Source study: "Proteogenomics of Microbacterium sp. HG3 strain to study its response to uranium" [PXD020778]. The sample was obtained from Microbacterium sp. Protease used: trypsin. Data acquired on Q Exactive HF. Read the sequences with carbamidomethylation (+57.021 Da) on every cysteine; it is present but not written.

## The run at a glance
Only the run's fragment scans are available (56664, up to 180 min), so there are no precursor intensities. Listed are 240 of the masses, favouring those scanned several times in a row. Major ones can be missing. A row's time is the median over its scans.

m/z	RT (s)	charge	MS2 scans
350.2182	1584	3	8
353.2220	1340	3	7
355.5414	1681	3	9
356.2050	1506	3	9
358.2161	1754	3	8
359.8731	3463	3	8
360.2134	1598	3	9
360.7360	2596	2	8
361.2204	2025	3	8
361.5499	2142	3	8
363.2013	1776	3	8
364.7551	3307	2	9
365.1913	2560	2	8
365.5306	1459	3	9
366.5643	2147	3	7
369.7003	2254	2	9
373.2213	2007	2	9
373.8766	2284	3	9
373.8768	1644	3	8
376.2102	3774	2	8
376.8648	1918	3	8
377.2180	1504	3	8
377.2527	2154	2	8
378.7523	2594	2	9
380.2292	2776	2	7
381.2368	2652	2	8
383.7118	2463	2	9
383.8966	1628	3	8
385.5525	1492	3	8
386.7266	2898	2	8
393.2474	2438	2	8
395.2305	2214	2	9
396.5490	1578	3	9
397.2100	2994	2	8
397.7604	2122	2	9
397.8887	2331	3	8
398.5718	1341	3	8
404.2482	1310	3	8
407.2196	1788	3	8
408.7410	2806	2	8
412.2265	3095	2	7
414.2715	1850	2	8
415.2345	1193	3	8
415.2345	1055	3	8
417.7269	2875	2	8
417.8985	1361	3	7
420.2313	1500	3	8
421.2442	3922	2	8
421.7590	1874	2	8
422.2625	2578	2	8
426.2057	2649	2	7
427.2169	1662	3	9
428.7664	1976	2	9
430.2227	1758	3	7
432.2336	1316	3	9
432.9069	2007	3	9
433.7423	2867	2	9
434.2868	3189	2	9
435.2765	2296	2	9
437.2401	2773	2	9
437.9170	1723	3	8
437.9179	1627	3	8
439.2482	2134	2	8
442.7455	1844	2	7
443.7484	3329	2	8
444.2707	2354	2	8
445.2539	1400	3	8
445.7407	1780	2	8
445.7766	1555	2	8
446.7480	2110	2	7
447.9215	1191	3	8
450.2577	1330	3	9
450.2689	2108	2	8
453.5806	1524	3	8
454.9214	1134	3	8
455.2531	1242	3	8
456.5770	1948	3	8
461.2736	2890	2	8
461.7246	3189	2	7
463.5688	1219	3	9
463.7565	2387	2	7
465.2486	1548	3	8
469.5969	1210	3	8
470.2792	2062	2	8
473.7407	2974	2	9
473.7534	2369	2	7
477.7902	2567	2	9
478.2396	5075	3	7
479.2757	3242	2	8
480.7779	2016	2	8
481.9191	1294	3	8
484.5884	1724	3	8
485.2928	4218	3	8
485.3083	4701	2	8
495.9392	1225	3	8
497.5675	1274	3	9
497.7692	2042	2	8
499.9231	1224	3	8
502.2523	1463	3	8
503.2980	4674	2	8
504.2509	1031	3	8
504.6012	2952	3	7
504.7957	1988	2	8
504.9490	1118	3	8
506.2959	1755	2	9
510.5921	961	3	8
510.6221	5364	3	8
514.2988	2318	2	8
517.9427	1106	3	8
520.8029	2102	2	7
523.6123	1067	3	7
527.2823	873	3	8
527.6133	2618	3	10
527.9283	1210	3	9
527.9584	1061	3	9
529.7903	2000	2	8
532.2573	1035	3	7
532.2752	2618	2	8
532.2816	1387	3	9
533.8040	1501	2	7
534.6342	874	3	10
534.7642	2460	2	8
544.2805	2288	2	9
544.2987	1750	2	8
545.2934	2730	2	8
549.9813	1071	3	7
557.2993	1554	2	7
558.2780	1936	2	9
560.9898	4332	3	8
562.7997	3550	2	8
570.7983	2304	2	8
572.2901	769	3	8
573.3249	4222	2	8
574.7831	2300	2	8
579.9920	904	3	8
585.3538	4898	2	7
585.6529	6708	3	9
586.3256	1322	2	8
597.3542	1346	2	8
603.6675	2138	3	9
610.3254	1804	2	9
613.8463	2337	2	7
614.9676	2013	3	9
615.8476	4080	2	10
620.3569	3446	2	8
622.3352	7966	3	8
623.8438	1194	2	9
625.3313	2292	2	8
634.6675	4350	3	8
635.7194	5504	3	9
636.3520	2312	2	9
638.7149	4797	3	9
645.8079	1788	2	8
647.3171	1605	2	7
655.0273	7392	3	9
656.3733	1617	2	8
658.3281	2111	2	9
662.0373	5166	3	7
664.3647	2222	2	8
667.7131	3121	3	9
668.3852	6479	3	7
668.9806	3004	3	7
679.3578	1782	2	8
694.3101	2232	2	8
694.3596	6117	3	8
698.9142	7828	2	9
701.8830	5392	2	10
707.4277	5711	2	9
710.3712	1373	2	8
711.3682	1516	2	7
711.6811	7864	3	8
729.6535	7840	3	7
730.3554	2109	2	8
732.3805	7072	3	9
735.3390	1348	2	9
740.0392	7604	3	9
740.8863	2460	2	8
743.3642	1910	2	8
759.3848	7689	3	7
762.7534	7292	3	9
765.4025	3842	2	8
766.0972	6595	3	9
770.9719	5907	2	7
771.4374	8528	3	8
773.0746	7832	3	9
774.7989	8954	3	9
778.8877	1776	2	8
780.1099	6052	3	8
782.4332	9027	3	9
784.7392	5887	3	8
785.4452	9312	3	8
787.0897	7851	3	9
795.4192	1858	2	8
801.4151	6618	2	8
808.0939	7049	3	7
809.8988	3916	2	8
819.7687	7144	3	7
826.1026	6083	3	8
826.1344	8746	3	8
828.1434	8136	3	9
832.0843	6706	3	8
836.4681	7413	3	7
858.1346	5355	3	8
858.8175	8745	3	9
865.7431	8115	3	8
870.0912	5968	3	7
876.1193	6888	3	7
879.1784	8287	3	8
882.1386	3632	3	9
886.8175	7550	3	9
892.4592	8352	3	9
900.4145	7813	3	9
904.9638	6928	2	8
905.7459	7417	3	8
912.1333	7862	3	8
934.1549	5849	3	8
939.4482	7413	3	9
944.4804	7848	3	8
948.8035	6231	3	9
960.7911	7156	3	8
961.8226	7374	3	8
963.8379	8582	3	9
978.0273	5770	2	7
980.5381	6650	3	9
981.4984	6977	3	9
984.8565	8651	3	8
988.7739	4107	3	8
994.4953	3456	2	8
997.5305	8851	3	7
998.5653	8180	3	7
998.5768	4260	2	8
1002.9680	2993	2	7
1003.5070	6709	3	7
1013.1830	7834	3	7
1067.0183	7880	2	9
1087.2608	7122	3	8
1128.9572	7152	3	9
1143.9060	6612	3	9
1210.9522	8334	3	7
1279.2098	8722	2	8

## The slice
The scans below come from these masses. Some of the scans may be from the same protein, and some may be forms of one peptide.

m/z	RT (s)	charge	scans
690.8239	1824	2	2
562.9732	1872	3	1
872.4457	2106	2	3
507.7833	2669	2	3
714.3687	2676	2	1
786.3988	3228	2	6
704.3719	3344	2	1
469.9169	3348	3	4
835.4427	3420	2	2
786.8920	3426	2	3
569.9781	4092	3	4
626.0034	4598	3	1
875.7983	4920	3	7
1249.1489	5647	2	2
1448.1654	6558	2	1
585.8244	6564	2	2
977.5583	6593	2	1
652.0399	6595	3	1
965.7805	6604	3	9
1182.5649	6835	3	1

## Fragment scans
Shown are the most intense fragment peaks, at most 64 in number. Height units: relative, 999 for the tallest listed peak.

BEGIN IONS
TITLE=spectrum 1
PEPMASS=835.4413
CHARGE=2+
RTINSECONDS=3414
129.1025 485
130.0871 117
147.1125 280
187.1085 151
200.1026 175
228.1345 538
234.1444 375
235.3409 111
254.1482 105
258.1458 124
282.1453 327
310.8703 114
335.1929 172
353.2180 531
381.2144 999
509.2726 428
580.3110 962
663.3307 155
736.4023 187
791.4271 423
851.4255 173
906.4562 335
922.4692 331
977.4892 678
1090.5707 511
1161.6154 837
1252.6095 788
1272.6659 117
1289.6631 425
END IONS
Marked peaks:
147.1125 → y1 +K
234.1444 → y2 +S
335.1929 → y3 +T
663.3307 → y7
791.4271 → y8 +K
906.4562 → y9 +D
977.4892 → y10 +A
1090.5707 → y11 +L
1161.6154 → y12 +A
1289.6631 → y13 +Q
282.1453 → b3 +[Gln->pyro-Glu]-QAV
381.2144 → b4 +V
509.2726 → b5 +Q
580.3110 → b6 +A
129.1025 → y1-H2O
130.0871 → y1-NH3
254.1482 → a3
353.2180 → a4
200.1026 → int(QA)
228.1345 → int(VQ)
Leading candidate: [Gln->pyro-Glu]-QAVVQALADKGAAETSK - 99%

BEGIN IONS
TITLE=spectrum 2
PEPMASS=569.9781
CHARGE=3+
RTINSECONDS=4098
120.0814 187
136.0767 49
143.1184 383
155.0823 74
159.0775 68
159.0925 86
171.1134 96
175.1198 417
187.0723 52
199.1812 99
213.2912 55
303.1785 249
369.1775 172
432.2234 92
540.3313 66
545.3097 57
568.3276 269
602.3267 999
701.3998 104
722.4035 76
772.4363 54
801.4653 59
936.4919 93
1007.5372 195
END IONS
Marked peaks:
175.1198 → y1 +R
303.1785 → y2 +Q
432.2234 → y3 +E
545.3097 → y4 +L
602.3267 → y5 +G
701.3998 → y6 +V
772.4363 → y7 +A
568.3276 → b5
722.4035 → b7 +PG
936.4919 → b9 +VD
1007.5372 → b10 +A
540.3313 → a5
143.1184 → int(GL-CO)
155.0823 → int(PG)
159.0775 → int(DA-CO)
171.1134 → int(GL)
187.0723 → int(DA)
369.1775 → int(PGVD)
120.0814 → F immonium
Leading candidate: FLHGLPGVDAVGLEQR - 99%
Protein: Deoxyribose-phosphate aldolase (deoC, A0ACD4BAI1, Microbacterium maritypicum)

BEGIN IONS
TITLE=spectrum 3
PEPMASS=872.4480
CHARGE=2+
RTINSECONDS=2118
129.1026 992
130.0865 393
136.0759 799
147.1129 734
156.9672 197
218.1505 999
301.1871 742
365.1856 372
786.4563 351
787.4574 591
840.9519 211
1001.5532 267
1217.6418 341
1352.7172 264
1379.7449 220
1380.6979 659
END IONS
Marked peaks:
147.1129 → y1 +K
218.1505 → y2 +A
365.1856 → y3 +M[Oxidation]
786.4563 → b6
1001.5532 → b8 +SQ
129.1026 → y1-H2O
130.0865 → y1-NH3
301.1871 → y3-CH4SO
136.0759 → Y immonium
Leading candidate: RIQQFLSQNTYM[Oxidation]AK - 90%
Protein: F0F1 ATP synthase subunit beta (atpD, A0ACD4B2A3, Microbacterium maritypicum)

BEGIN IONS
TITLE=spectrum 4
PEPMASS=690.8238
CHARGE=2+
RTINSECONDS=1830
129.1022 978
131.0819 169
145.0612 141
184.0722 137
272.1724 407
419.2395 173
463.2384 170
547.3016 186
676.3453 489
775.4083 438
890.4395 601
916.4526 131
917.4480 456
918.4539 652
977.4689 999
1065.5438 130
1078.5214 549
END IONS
Marked peaks:
272.1724 → y2 +PR
419.2395 → y3 +F
547.3016 → y4 +Q
676.3453 → y5 +E
775.4083 → y6 +V
890.4395 → y7 +D
977.4689 → y8 +S
1078.5214 → y9 +T
145.0612 → b2 +GS
184.0722 → b3-H2O
Leading candidate: GSGTTSDVEQFPR - 99%
Protein: LLM class flavin-dependent oxidoreductase (F6W70_01985, A0AAD3ZZA0, Microbacterium maritypicum)

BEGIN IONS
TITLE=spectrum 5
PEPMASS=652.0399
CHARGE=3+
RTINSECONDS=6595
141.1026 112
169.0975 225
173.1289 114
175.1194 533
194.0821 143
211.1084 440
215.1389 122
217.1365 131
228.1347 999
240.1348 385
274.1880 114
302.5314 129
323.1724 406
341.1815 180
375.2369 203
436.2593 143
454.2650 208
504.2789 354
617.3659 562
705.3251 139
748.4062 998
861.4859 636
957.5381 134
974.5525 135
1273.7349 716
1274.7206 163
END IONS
Marked peaks:
175.1194 → y1 +R
274.1880 → y2 +V
375.2369 → y3 +T
504.2789 → y4 +E
617.3659 → y5 +L
748.4062 → y6 +M
861.4859 → y7 +L
1273.7349 → y11
228.1347 → b2 +VQ
957.5381 → y8-NH3
211.1084 → b2-NH3
141.1026 → int(PA-CO)
169.0975 → int(PA)
215.1389 → int(TL)
240.1348 → int(PAA)
341.1815 → int(PAAT)
454.2650 → int(PAATL)
Leading candidate: VQPAATLPTTLLMLETVR - 99%
Protein: Deoxyribose-phosphate aldolase (deoC, A0ACD4BAI1, Microbacterium maritypicum)

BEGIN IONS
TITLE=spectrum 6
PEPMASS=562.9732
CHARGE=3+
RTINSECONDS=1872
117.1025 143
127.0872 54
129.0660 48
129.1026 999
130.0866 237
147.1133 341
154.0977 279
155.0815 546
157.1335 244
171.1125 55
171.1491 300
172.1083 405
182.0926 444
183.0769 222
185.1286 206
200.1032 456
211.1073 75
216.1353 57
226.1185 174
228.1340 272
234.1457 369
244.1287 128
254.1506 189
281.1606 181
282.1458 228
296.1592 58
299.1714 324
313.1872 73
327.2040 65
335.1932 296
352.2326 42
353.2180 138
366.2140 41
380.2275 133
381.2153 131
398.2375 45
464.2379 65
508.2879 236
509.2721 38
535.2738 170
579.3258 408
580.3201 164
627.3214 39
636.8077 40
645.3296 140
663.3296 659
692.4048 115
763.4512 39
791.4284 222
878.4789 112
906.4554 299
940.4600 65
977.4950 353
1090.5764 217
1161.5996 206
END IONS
Relative to scan 1, the neutral mass is about 17.03 Da heavier. The peaks in common include that scan's y1, y2, y3, y7, y8, y9, y10 and y11. Moved by the same mass: that scan's b3 to 299.1714, b4 to 398.2375.
Marked peaks:
147.1133 → y1 +K
234.1457 → y2 +S
335.1932 → y3 +T
464.2379 → y4 +E
535.2738 → y5 +A
663.3296 → y7 +GA
791.4284 → y8 +K
906.4554 → y9 +D
977.4950 → y10 +A
1090.5764 → y11 +L
200.1032 → b2 +QA
299.1714 → b3 +V
398.2375 → b4 +V
129.1026 → y1-H2O
130.0866 → y1-NH3
216.1353 → y2-H2O
182.0926 → b2-H2O
183.0769 → b2-NH3
281.1606 → b3-H2O
282.1458 → b3-NH3
380.2275 → b4-H2O
381.2153 → b4-NH3
508.2879 → b5-H2O
509.2721 → b5-NH3
579.3258 → b6-H2O
692.4048 → b7-H2O
763.4512 → b8-H2O
878.4789 → b9-H2O
172.1083 → a2
129.0660 → int(GA)
157.1335 → int(AL-CO)
171.1125 → int(AV)
185.1286 → int(AL)
228.1340 → int(VQ)
244.1287 → int(DK)
313.1872 → int(QAL)
327.2040 → int(VVQ)
Leading candidate: QAVVQALADKGAAETSK - 99%

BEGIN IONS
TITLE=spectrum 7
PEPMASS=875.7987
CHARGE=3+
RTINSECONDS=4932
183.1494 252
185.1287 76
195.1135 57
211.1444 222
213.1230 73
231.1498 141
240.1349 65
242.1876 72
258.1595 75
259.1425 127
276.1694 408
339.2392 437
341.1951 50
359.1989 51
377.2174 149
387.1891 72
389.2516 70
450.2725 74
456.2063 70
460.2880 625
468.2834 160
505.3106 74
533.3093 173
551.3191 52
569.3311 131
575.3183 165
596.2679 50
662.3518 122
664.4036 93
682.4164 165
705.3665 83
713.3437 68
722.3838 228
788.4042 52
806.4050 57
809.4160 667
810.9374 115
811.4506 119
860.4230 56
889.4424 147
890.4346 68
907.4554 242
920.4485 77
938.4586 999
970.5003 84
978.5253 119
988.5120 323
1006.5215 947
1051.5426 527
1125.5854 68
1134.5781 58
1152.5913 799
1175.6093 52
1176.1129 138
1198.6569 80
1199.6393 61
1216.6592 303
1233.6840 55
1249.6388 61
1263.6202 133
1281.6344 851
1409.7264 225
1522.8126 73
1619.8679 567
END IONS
Marked peaks:
389.2516 → y3 +ITR
460.2880 → y4 +A
575.3183 → y5 +D
722.3838 → y6 +F
809.4160 → y7 +S
938.4586 → y8 +E
1051.5426 → y9 +I
1152.5913 → y10 +T
1281.6344 → y11 +E
1409.7264 → y12 +K
705.3665 → y12²⁺
1522.8126 → y13 +L
1619.8679 → y14 +P
276.1694 → b2 +KF
377.2174 → b3 +T
533.3093 → b5 +GV
662.3518 → b6 +E
806.4050 → b8 +GS
907.4554 → b9 +T
1006.5215 → b10 +V
1216.6592 → b12 +PL
1175.6093 → b22²⁺
920.4485 → y8-H2O
1134.5781 → y10-H2O
1263.6202 → y11-H2O
258.1595 → b2-H2O
259.1425 → b2-NH3
889.4424 → b9-H2O
890.4346 → b9-NH3
988.5120 → b10-H2O
1198.6569 → b12-H2O
1199.6393 → b12-NH3
505.3106 → a5
978.5253 → a10
183.1494 → int(PL-CO)
185.1287 → int(AI)
211.1444 → int(PL)
242.1876 → int(LK)
339.2392 → int(PLK)
387.1891 → int(TGVE)
468.2834 → int(PLKE)
569.3311 → int(PLKET)
682.4164 → int(PLKETI)
1176.1129 → b22²⁺+i
Leading candidate: KFTGVEGSTVPLKETIESFDAITR - 99%
Protein: F0F1 ATP synthase subunit beta (atpD, A0ACD4B2A3, Microbacterium maritypicum)

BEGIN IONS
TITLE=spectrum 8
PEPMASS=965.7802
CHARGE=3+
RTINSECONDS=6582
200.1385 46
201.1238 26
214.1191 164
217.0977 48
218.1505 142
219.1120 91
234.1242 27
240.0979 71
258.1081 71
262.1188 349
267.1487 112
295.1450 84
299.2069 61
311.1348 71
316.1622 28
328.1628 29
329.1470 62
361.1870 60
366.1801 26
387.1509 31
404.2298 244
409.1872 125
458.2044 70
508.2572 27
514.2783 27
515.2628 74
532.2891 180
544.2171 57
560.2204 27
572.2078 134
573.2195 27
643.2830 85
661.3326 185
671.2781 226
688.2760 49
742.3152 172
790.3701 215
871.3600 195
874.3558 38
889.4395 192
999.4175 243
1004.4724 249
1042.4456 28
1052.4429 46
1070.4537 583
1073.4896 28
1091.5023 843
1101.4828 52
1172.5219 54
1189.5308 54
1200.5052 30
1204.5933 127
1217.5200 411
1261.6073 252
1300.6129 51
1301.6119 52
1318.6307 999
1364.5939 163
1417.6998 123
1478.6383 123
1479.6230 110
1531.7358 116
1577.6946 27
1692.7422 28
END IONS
Marked peaks:
218.1505 → y2 +AK
404.2298 → y3 +W
532.2891 → y4 +Q
661.3326 → y5 +E
790.3701 → y6 +E
889.4395 → y7 +V
1004.4724 → y8 +D
1091.5023 → y9 +S
1204.5933 → y10 +I
1261.6073 → y11 +G
1318.6307 → y12 +G
1417.6998 → y13 +V
1531.7358 → y14 +N
572.2078 → b5
671.2781 → b6 +V
742.3152 → b7 +A
871.3600 → b8 +E
999.4175 → b9 +Q
1070.4537 → b10 +A
1217.5200 → b11 +F
1364.5939 → b12 +F
1478.6383 → b13 +N
1577.6946 → b14 +V
200.1385 → y2-H2O
201.1238 → y2-NH3
514.2783 → y4-H2O
515.2628 → y4-NH3
1073.4896 → y9-H2O
1300.6129 → y12-H2O
1301.6119 → y12-NH3
1052.4429 → b10-H2O
1200.5052 → b11-NH3
544.2171 → a5
643.2830 → a6
1189.5308 → a11
214.1191 → int(NV)
219.1120 → int(AF)
234.1242 → int(FN-CO)
240.0979 → int(EQ-H2O)
258.1081 → int(EQ)
262.1188 → int(FN)
267.1487 → int(FF-CO)
295.1450 → int(FF)
311.1348 → int(AEQ-H2O)
328.1628 → int(NVGG)
329.1470 → int(AEQ)
361.1870 → int(FNV)
366.1801 → int(AFF)
387.1509 → int(EEQ)
409.1872 → int(FFN)
508.2572 → int(FFNV)
Leading candidate: GDFDHVAEQAFFNVGGISDVEEQWAK - 99%
Protein: F0F1 ATP synthase subunit beta (atpD, A0ACD4B2A3, Microbacterium maritypicum)

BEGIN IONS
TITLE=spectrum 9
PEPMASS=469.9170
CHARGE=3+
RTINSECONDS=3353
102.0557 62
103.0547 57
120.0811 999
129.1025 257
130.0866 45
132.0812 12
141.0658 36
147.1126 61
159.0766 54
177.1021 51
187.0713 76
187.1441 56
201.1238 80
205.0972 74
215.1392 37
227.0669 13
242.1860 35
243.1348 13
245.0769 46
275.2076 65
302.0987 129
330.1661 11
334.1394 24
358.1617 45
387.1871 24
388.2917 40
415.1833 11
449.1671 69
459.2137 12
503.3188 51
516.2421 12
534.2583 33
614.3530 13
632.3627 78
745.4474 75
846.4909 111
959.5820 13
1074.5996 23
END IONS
Marked peaks:
147.1126 → y1 +K
275.2076 → y2 +K
388.2917 → y3 +L
503.3188 → y4 +D
632.3627 → y5 +E
745.4474 → y6 +L
846.4909 → y7 +T
959.5820 → y8 +I
1074.5996 → y9 +D
205.0972 → b2 +FG
334.1394 → b3 +E
449.1671 → b4 +D
129.1025 → y1-H2O
130.0866 → y1-NH3
614.3530 → y5-H2O
177.1021 → a2
159.0766 → int(GE-CO)
187.0713 → int(GE)
187.1441 → int(IT-CO)
215.1392 → int(IT)
227.0669 → int(ED-H2O)
242.1860 → int(LK)
243.1348 → int(LE)
245.0769 → int(ED)
302.0987 → int(GED)
330.1661 → int(DIT)
358.1617 → int(EDI)
415.1833 → int(GEDI)
102.0557 → E immonium
120.0811 → F immonium
Leading candidate: FGEDITLEDLKK - 99%

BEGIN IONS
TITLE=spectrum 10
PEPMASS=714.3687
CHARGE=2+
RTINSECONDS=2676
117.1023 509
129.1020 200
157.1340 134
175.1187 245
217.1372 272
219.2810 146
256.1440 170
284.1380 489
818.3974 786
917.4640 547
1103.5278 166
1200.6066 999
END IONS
Marked peaks:
175.1187 → y1 +R
818.3974 → y8
917.4640 → y9 +V
1103.5278 → y10 +W
1200.6066 → y11 +P
256.1440 → int(PW-CO)
284.1380 → int(PW)
Leading candidate: VQPWVSAATSPER - 90%
Protein: Glycosyltransferase family 2 protein (F6W70_05345, A0AAD3ZZR9, Microbacterium maritypicum)

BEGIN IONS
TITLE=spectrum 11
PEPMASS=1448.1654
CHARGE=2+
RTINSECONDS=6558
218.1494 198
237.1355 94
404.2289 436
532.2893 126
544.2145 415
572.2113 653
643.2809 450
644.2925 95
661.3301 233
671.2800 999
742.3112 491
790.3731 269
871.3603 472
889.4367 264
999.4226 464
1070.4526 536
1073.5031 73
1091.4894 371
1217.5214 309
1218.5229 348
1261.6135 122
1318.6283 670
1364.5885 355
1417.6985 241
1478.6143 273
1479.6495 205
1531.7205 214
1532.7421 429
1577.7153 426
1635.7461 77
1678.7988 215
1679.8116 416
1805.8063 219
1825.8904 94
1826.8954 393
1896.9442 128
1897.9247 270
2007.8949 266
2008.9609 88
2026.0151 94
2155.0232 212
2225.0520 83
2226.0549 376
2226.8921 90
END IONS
The same neutral mass as scan 8, in a different charge state and at about the same time. Shared peaks include scan 8's y5, y6, y7, y9, y11, y12, y13 and y14.
Marked peaks:
218.1494 → y2 +AK
404.2289 → y3 +W
532.2893 → y4 +Q
661.3301 → y5 +E
790.3731 → y6 +E
889.4367 → y7 +V
1091.4894 → y9 +SD
1261.6135 → y11 +GI
1318.6283 → y12 +G
1417.6985 → y13 +V
1531.7205 → y14 +N
1678.7988 → y15 +F
1825.8904 → y16 +F
2225.0520 → y20
572.2113 → b5
671.2800 → b6 +V
742.3112 → b7 +A
871.3603 → b8 +E
999.4226 → b9 +Q
1070.4526 → b10 +A
1217.5214 → b11 +F
1364.5885 → b12 +F
1478.6143 → b13 +N
1577.7153 → b14 +V
1073.5031 → y9-H2O
544.2145 → a5
643.2809 → a6
237.1355 → int(HV)
1218.5229 → b11+i
1679.8116 → y15+i
Leading candidate: GDFDHVAEQAFFNVGGISDVEEQWAK - 99%
Protein: F0F1 ATP synthase subunit beta (atpD, A0ACD4B2A3, Microbacterium maritypicum)

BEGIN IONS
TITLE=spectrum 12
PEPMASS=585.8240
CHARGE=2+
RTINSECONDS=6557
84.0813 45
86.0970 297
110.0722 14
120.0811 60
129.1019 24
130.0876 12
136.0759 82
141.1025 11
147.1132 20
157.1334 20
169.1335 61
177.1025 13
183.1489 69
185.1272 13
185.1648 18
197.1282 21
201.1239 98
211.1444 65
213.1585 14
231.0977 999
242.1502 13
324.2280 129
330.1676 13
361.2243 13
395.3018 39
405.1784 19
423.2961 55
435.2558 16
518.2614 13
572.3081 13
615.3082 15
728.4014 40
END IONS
Marked peaks:
231.0977 → y2 +PD
330.1676 → y3 +V
185.1272 → b2 +LA
242.1502 → b3 +G
518.2614 → b5 +FE
615.3082 → b6 +P
728.4014 → b7 +I
157.1334 → a2
169.1335 → int(VP-CO)
183.1489 → int(PI-CO)
185.1648 → int(LV-CO)
197.1282 → int(VP)
211.1444 → int(PI)
213.1585 → int(LV)
324.2280 → int(PIL)
405.1784 → int(AGFE)
423.2961 → int(PILV)
86.0970 → L/I immonium
120.0811 → F immonium
Leading candidate: LAGFEPILVPD - 99%

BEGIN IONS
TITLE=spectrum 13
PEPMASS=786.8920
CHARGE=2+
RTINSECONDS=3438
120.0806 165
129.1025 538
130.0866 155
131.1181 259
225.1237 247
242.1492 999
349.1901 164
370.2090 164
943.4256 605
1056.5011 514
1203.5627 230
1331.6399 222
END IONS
Marked peaks:
349.1901 → y3 +MAK
943.4256 → y8
1056.5011 → y9 +L
1203.5627 → y10 +F
1331.6399 → y11 +Q
242.1492 → b2 +IQ
370.2090 → b3 +Q
129.1025 → y1-H2O
130.0866 → y1-NH3
225.1237 → b2-NH3
120.0806 → F immonium
Leading candidate: IQQFLSQN[Deamidated]TYMAK - 45%; IQQFLSQ[Deamidated]NTYMAK - 40%
Positional isomers that this scan does not fully resolve.
Protein: F0F1 ATP synthase subunit beta (atpD, A0ACD4B2A3, Microbacterium maritypicum)

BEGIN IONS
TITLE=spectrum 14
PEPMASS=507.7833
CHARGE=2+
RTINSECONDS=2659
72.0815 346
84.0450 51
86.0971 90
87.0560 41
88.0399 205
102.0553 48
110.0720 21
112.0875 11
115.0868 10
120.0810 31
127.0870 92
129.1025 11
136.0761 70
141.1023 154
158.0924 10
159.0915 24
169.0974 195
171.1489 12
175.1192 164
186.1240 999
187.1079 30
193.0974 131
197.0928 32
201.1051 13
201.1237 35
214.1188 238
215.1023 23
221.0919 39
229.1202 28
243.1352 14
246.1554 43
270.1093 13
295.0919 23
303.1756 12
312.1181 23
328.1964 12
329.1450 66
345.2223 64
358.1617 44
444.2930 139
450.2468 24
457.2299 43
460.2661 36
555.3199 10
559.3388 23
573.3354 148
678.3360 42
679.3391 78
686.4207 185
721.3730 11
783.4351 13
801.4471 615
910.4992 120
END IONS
Marked peaks:
175.1192 → y1 +R
246.1554 → y2 +A
345.2223 → y3 +V
444.2930 → y4 +V
573.3354 → y5 +E
686.4207 → y6 +L
801.4471 → y7 +D
214.1188 → b2 +NV
329.1450 → b3 +D
158.0924 → y1-NH3
328.1964 → y3-NH3
555.3199 → y5-H2O
783.4351 → y7-H2O
197.0928 → b2-NH3
312.1181 → b3-NH3
87.0560 → a1
186.1240 → a2
187.1079 → int(VD-CO)
201.1237 → int(DL-CO)
215.1023 → int(VD)
229.1202 → int(DL)
243.1352 → int(LE)
358.1617 → int(DLE)
457.2299 → int(VDLE)
72.0815 → V immonium
84.0450 → E-H2O immonium
86.0971 → L/I immonium
88.0399 → D immonium
102.0553 → E immonium
112.0875 → R-NH3 immonium
Leading candidate: NVDLEVVAR - 99%

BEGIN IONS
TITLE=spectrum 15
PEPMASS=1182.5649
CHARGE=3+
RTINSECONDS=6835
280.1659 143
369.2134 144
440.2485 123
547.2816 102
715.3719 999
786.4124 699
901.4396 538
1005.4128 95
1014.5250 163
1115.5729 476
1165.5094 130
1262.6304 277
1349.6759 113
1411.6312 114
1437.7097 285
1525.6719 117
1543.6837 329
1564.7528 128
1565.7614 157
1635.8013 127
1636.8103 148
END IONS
Marked peaks:
547.2816 → y5
715.3719 → y7 +PA
786.4124 → y8 +A
901.4396 → y9 +D
1014.5250 → y10 +L
1115.5729 → y11 +T
1262.6304 → y12 +F
1349.6759 → y13 +S
1564.7528 → y16 +GAS
1635.8013 → y17 +A
1165.5094 → b14
1411.6312 → b16 +FV
1005.4128 → b12-H2O
369.2134 → int(PTVA)
440.2485 → int(PTVAA)
1565.7614 → y16+i
1636.8103 → y17+i
Leading candidate: GTESGLSGGGGYAAFVMPTVAAGASSFTLDAPAGSLDR - 90%

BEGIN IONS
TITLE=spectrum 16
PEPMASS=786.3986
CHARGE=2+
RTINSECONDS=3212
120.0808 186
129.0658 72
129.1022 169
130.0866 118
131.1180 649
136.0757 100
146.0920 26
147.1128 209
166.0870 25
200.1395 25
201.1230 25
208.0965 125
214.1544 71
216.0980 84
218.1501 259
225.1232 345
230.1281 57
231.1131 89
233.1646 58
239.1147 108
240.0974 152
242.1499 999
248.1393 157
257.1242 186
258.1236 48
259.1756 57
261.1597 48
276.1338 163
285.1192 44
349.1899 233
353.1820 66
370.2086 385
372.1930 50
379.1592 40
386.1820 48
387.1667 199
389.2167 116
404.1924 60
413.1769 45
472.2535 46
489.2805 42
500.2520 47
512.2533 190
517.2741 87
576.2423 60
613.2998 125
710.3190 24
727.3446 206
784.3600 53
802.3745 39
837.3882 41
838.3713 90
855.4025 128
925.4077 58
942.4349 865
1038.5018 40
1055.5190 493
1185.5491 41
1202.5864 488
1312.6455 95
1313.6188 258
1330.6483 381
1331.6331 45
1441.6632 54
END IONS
Marked peaks:
147.1128 → y1 +K
218.1501 → y2 +A
349.1899 → y3 +M
512.2533 → y4 +Y
613.2998 → y5 +T
727.3446 → y6 +N
855.4025 → y7 +Q
942.4349 → y8 +S
1055.5190 → y9 +L
1202.5864 → y10 +F
1330.6483 → y11 +Q
242.1499 → b2 +IQ
370.2086 → b3 +Q
517.2741 → b4 +F
129.1022 → y1-H2O
130.0866 → y1-NH3
200.1395 → y2-H2O
201.1230 → y2-NH3
710.3190 → y6-NH3
837.3882 → y7-H2O
838.3713 → y7-NH3
925.4077 → y8-NH3
1038.5018 → y9-NH3
1312.6455 → y11-H2O
1313.6188 → y11-NH3
225.1232 → b2-NH3
353.1820 → b3-NH3
500.2520 → b4-NH3
214.1544 → a2
489.2805 → a4
216.0980 → int(SQ)
233.1646 → int(FL-CO)
248.1393 → int(QF-CO)
257.1242 → int(QQ)
261.1597 → int(FL)
276.1338 → int(QF)
379.1592 → int(NTY)
389.2167 → int(QFL)
404.1924 → int(QQF)
120.0808 → F immonium
136.0757 → Y immonium
Leading candidate: IQQFLSQNTYMAK - 99%
Protein: F0F1 ATP synthase subunit beta (atpD, A0ACD4B2A3, Microbacterium maritypicum)

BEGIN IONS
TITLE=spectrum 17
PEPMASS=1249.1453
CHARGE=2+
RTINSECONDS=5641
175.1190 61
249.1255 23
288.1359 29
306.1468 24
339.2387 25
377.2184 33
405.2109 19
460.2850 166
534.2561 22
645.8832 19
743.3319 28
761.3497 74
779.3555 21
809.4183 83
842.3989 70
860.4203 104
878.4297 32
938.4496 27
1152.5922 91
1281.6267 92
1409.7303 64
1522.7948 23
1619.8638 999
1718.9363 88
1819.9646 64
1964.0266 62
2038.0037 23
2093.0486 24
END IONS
Compared with scan 7, the neutral mass is about 128.10 Da lighter. The peaks in common include scan 7's y4, y7, y8, y10, y11, y12, y13 and y14. Shifted by that mass: that scan's b3 to 249.1255 (b2 here), b5 to 405.2109 (b4 here), b6 to 534.2561 (b5 here), b9 to 779.3555 (b8 here), b10 to 878.4297 (b9 here).
Marked peaks:
175.1190 → y1 +R
460.2850 → y4 +AIT
809.4183 → y7 +SFD
938.4496 → y8 +E
1152.5922 → y10 +TI
1281.6267 → y11 +E
1409.7303 → y12 +K
1522.7948 → y13 +L
1619.8638 → y14 +P
1718.9363 → y15 +V
1819.9646 → y16 +T
1964.0266 → y18 +GS
2093.0486 → y19 +E
249.1255 → b2 +FT
306.1468 → b3 +G
405.2109 → b4 +V
534.2561 → b5 +E
779.3555 → b8 +GST
878.4297 → b9 +V
2038.0037 → b19
288.1359 → b3-H2O
761.3497 → b8-H2O
860.4203 → b9-H2O
377.2184 → a4
339.2387 → int(PLK)
Leading candidate: FTGVEGSTVPLKETIESFDAITR - 99%
Protein: F0F1 ATP synthase subunit beta (atpD, A0ACD4B2A3, Microbacterium maritypicum)

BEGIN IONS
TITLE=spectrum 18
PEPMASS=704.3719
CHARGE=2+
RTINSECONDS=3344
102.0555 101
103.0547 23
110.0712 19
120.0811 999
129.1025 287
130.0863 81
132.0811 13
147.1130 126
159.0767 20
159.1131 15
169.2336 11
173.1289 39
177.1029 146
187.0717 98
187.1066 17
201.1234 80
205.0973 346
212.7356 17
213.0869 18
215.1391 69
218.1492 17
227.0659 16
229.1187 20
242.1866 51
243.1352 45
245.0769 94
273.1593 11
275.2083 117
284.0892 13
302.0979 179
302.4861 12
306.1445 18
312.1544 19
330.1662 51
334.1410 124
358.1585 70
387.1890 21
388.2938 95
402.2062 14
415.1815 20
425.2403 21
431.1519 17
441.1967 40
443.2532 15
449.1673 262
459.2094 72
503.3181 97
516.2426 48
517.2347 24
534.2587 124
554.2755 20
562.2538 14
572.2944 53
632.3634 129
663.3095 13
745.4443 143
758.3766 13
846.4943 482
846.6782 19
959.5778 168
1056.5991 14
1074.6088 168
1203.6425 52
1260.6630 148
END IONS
The same neutral mass as scan 9, at another charge and at about the same time. Recurring here: that scan's y2, y3, y4, y5, y6, y7, y8 and y9.
Marked peaks:
147.1130 → y1 +K
275.2083 → y2 +K
388.2938 → y3 +L
503.3181 → y4 +D
632.3634 → y5 +E
745.4443 → y6 +L
846.4943 → y7 +T
959.5778 → y8 +I
1074.6088 → y9 +D
1203.6425 → y10 +E
1260.6630 → y11 +G
205.0973 → b2 +FG
334.1410 → b3 +E
449.1673 → b4 +D
562.2538 → b5 +I
663.3095 → b6 +T
129.1025 → y1-H2O
130.0863 → y1-NH3
1056.5991 → y9-H2O
431.1519 → b4-H2O
758.3766 → b7-H2O
177.1029 → a2
306.1445 → a3
534.2587 → a5
159.0767 → int(GE-CO)
187.0717 → int(GE)
201.1234 → int(DI-CO)
215.1391 → int(IT)
227.0659 → int(ED-H2O)
229.1187 → int(DI)
242.1866 → int(LK)
243.1352 → int(LE)
245.0769 → int(ED)
284.0892 → int(GED-H2O)
302.0979 → int(GED)
312.1544 → int(DIT-H2O)
330.1662 → int(DIT)
358.1585 → int(EDI)
415.1815 → int(GEDI)
443.2532 → int(DITL)
459.2094 → int(EDIT)
102.0555 → E immonium
120.0811 → F immonium
Leading candidate: FGEDITLEDLKK - 99%

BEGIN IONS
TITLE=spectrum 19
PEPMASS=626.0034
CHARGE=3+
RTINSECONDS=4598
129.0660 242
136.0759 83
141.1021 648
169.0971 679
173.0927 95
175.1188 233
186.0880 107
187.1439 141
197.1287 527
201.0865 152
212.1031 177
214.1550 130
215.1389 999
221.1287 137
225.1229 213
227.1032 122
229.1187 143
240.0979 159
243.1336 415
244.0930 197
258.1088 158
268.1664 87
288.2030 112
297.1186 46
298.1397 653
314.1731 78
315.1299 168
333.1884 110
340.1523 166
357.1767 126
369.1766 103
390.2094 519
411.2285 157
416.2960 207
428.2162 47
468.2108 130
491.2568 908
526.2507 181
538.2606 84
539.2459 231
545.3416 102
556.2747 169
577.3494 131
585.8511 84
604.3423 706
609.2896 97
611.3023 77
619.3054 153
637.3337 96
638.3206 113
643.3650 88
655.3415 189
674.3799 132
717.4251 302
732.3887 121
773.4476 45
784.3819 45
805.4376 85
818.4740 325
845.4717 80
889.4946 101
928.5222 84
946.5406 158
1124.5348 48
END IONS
Marked peaks:
175.1188 → y1 +R
619.3054 → y5
732.3887 → y6 +L
845.4717 → y7 +I
577.3494 → b6
805.4376 → b8 +PM
214.1550 → a3
Leading candidate: VAAHVVPMPEILSEVER - 90%
Protein: Sugar-binding transcriptional regulator (NMQ05_09695, A0ACD4B1F1, Microbacterium maritypicum)

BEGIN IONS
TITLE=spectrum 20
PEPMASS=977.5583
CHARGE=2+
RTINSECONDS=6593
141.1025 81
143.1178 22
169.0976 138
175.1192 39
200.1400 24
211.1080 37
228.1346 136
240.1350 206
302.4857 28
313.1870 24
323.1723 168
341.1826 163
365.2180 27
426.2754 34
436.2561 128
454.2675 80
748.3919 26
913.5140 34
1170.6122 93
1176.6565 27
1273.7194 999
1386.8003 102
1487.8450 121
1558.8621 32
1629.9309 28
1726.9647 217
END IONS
The same neutral mass as scan 5, at another charge and at about the same time. The peaks in common include that scan's b2, y1, y6 and y11.
Marked peaks:
175.1192 → y1 +R
748.3919 → y6
1176.6565 → y10
1273.7194 → y11 +P
1386.8003 → y12 +L
1487.8450 → y13 +T
1558.8621 → y14 +A
1629.9309 → y15 +A
1726.9647 → y16 +P
228.1346 → b2 +VQ
211.1080 → b2-NH3
200.1400 → a2
141.1025 → int(PA-CO)
169.0976 → int(PA)
240.1350 → int(PAA)
341.1826 → int(PAAT)
454.2675 → int(PAATL)
Leading candidate: VQPAATLPTTLLMLETVR - 99%
Protein: Deoxyribose-phosphate aldolase (deoC, A0ACD4BAI1, Microbacterium maritypicum)

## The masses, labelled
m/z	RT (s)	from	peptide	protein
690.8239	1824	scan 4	GSGTTSDVEQFPR	LLM class flavin-dependent oxidoreductase (A0AAD3ZZA0)
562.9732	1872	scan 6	QAVVQALADKGAAETSK	-
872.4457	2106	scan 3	RIQQFLSQNTYM[Oxidation]AK	atpD
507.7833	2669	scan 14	NVDLEVVAR	-
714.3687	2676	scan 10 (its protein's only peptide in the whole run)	VQPWVSAATSPER	Glycosyltransferase family 2 protein (A0AAD3ZZR9) (rests on one peptide)
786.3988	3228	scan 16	IQQFLSQNTYMAK	atpD
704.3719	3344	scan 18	FGEDITLEDLKK	-
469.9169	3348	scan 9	FGEDITLEDLKK	-
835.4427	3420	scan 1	[Gln->pyro-Glu]-QAVVQALADKGAAETSK	-
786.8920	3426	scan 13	IQQFLSQN[Deamidated]TYMAK (site uncertain)	atpD
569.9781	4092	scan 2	FLHGLPGVDAVGLEQR	deoC
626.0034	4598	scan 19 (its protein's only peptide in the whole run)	VAAHVVPMPEILSEVER	Sugar-binding transcriptional regulator (A0ACD4B1F1) (rests on one peptide)
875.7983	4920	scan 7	KFTGVEGSTVPLKETIESFDAITR	atpD
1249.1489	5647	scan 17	FTGVEGSTVPLKETIESFDAITR	atpD
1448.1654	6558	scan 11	GDFDHVAEQAFFNVGGISDVEEQWAK	atpD
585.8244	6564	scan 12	LAGFEPILVPD	-
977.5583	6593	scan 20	VQPAATLPTTLLMLETVR	deoC
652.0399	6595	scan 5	VQPAATLPTTLLMLETVR	deoC
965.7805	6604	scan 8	GDFDHVAEQAFFNVGGISDVEEQWAK	atpD
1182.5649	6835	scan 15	GTESGLSGGGGYAAFVMPTVAAGASSFTLDAPAGSLDR	-

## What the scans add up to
- Scans 2, 5 and 20: 2 peptides of Deoxyribose-phosphate aldolase (deoC, A0ACD4BAI1, Microbacterium maritypicum). These scans cover residues 27-42 and 239-256 of its 333 residues.
- Scans 3, 7, 8, 11, 13, 16 and 17: 5 peptides of F0F1 ATP synthase subunit beta (atpD, A0ACD4B2A3, Microbacterium maritypicum). These scans cover residues 415-478 of its 484 residues.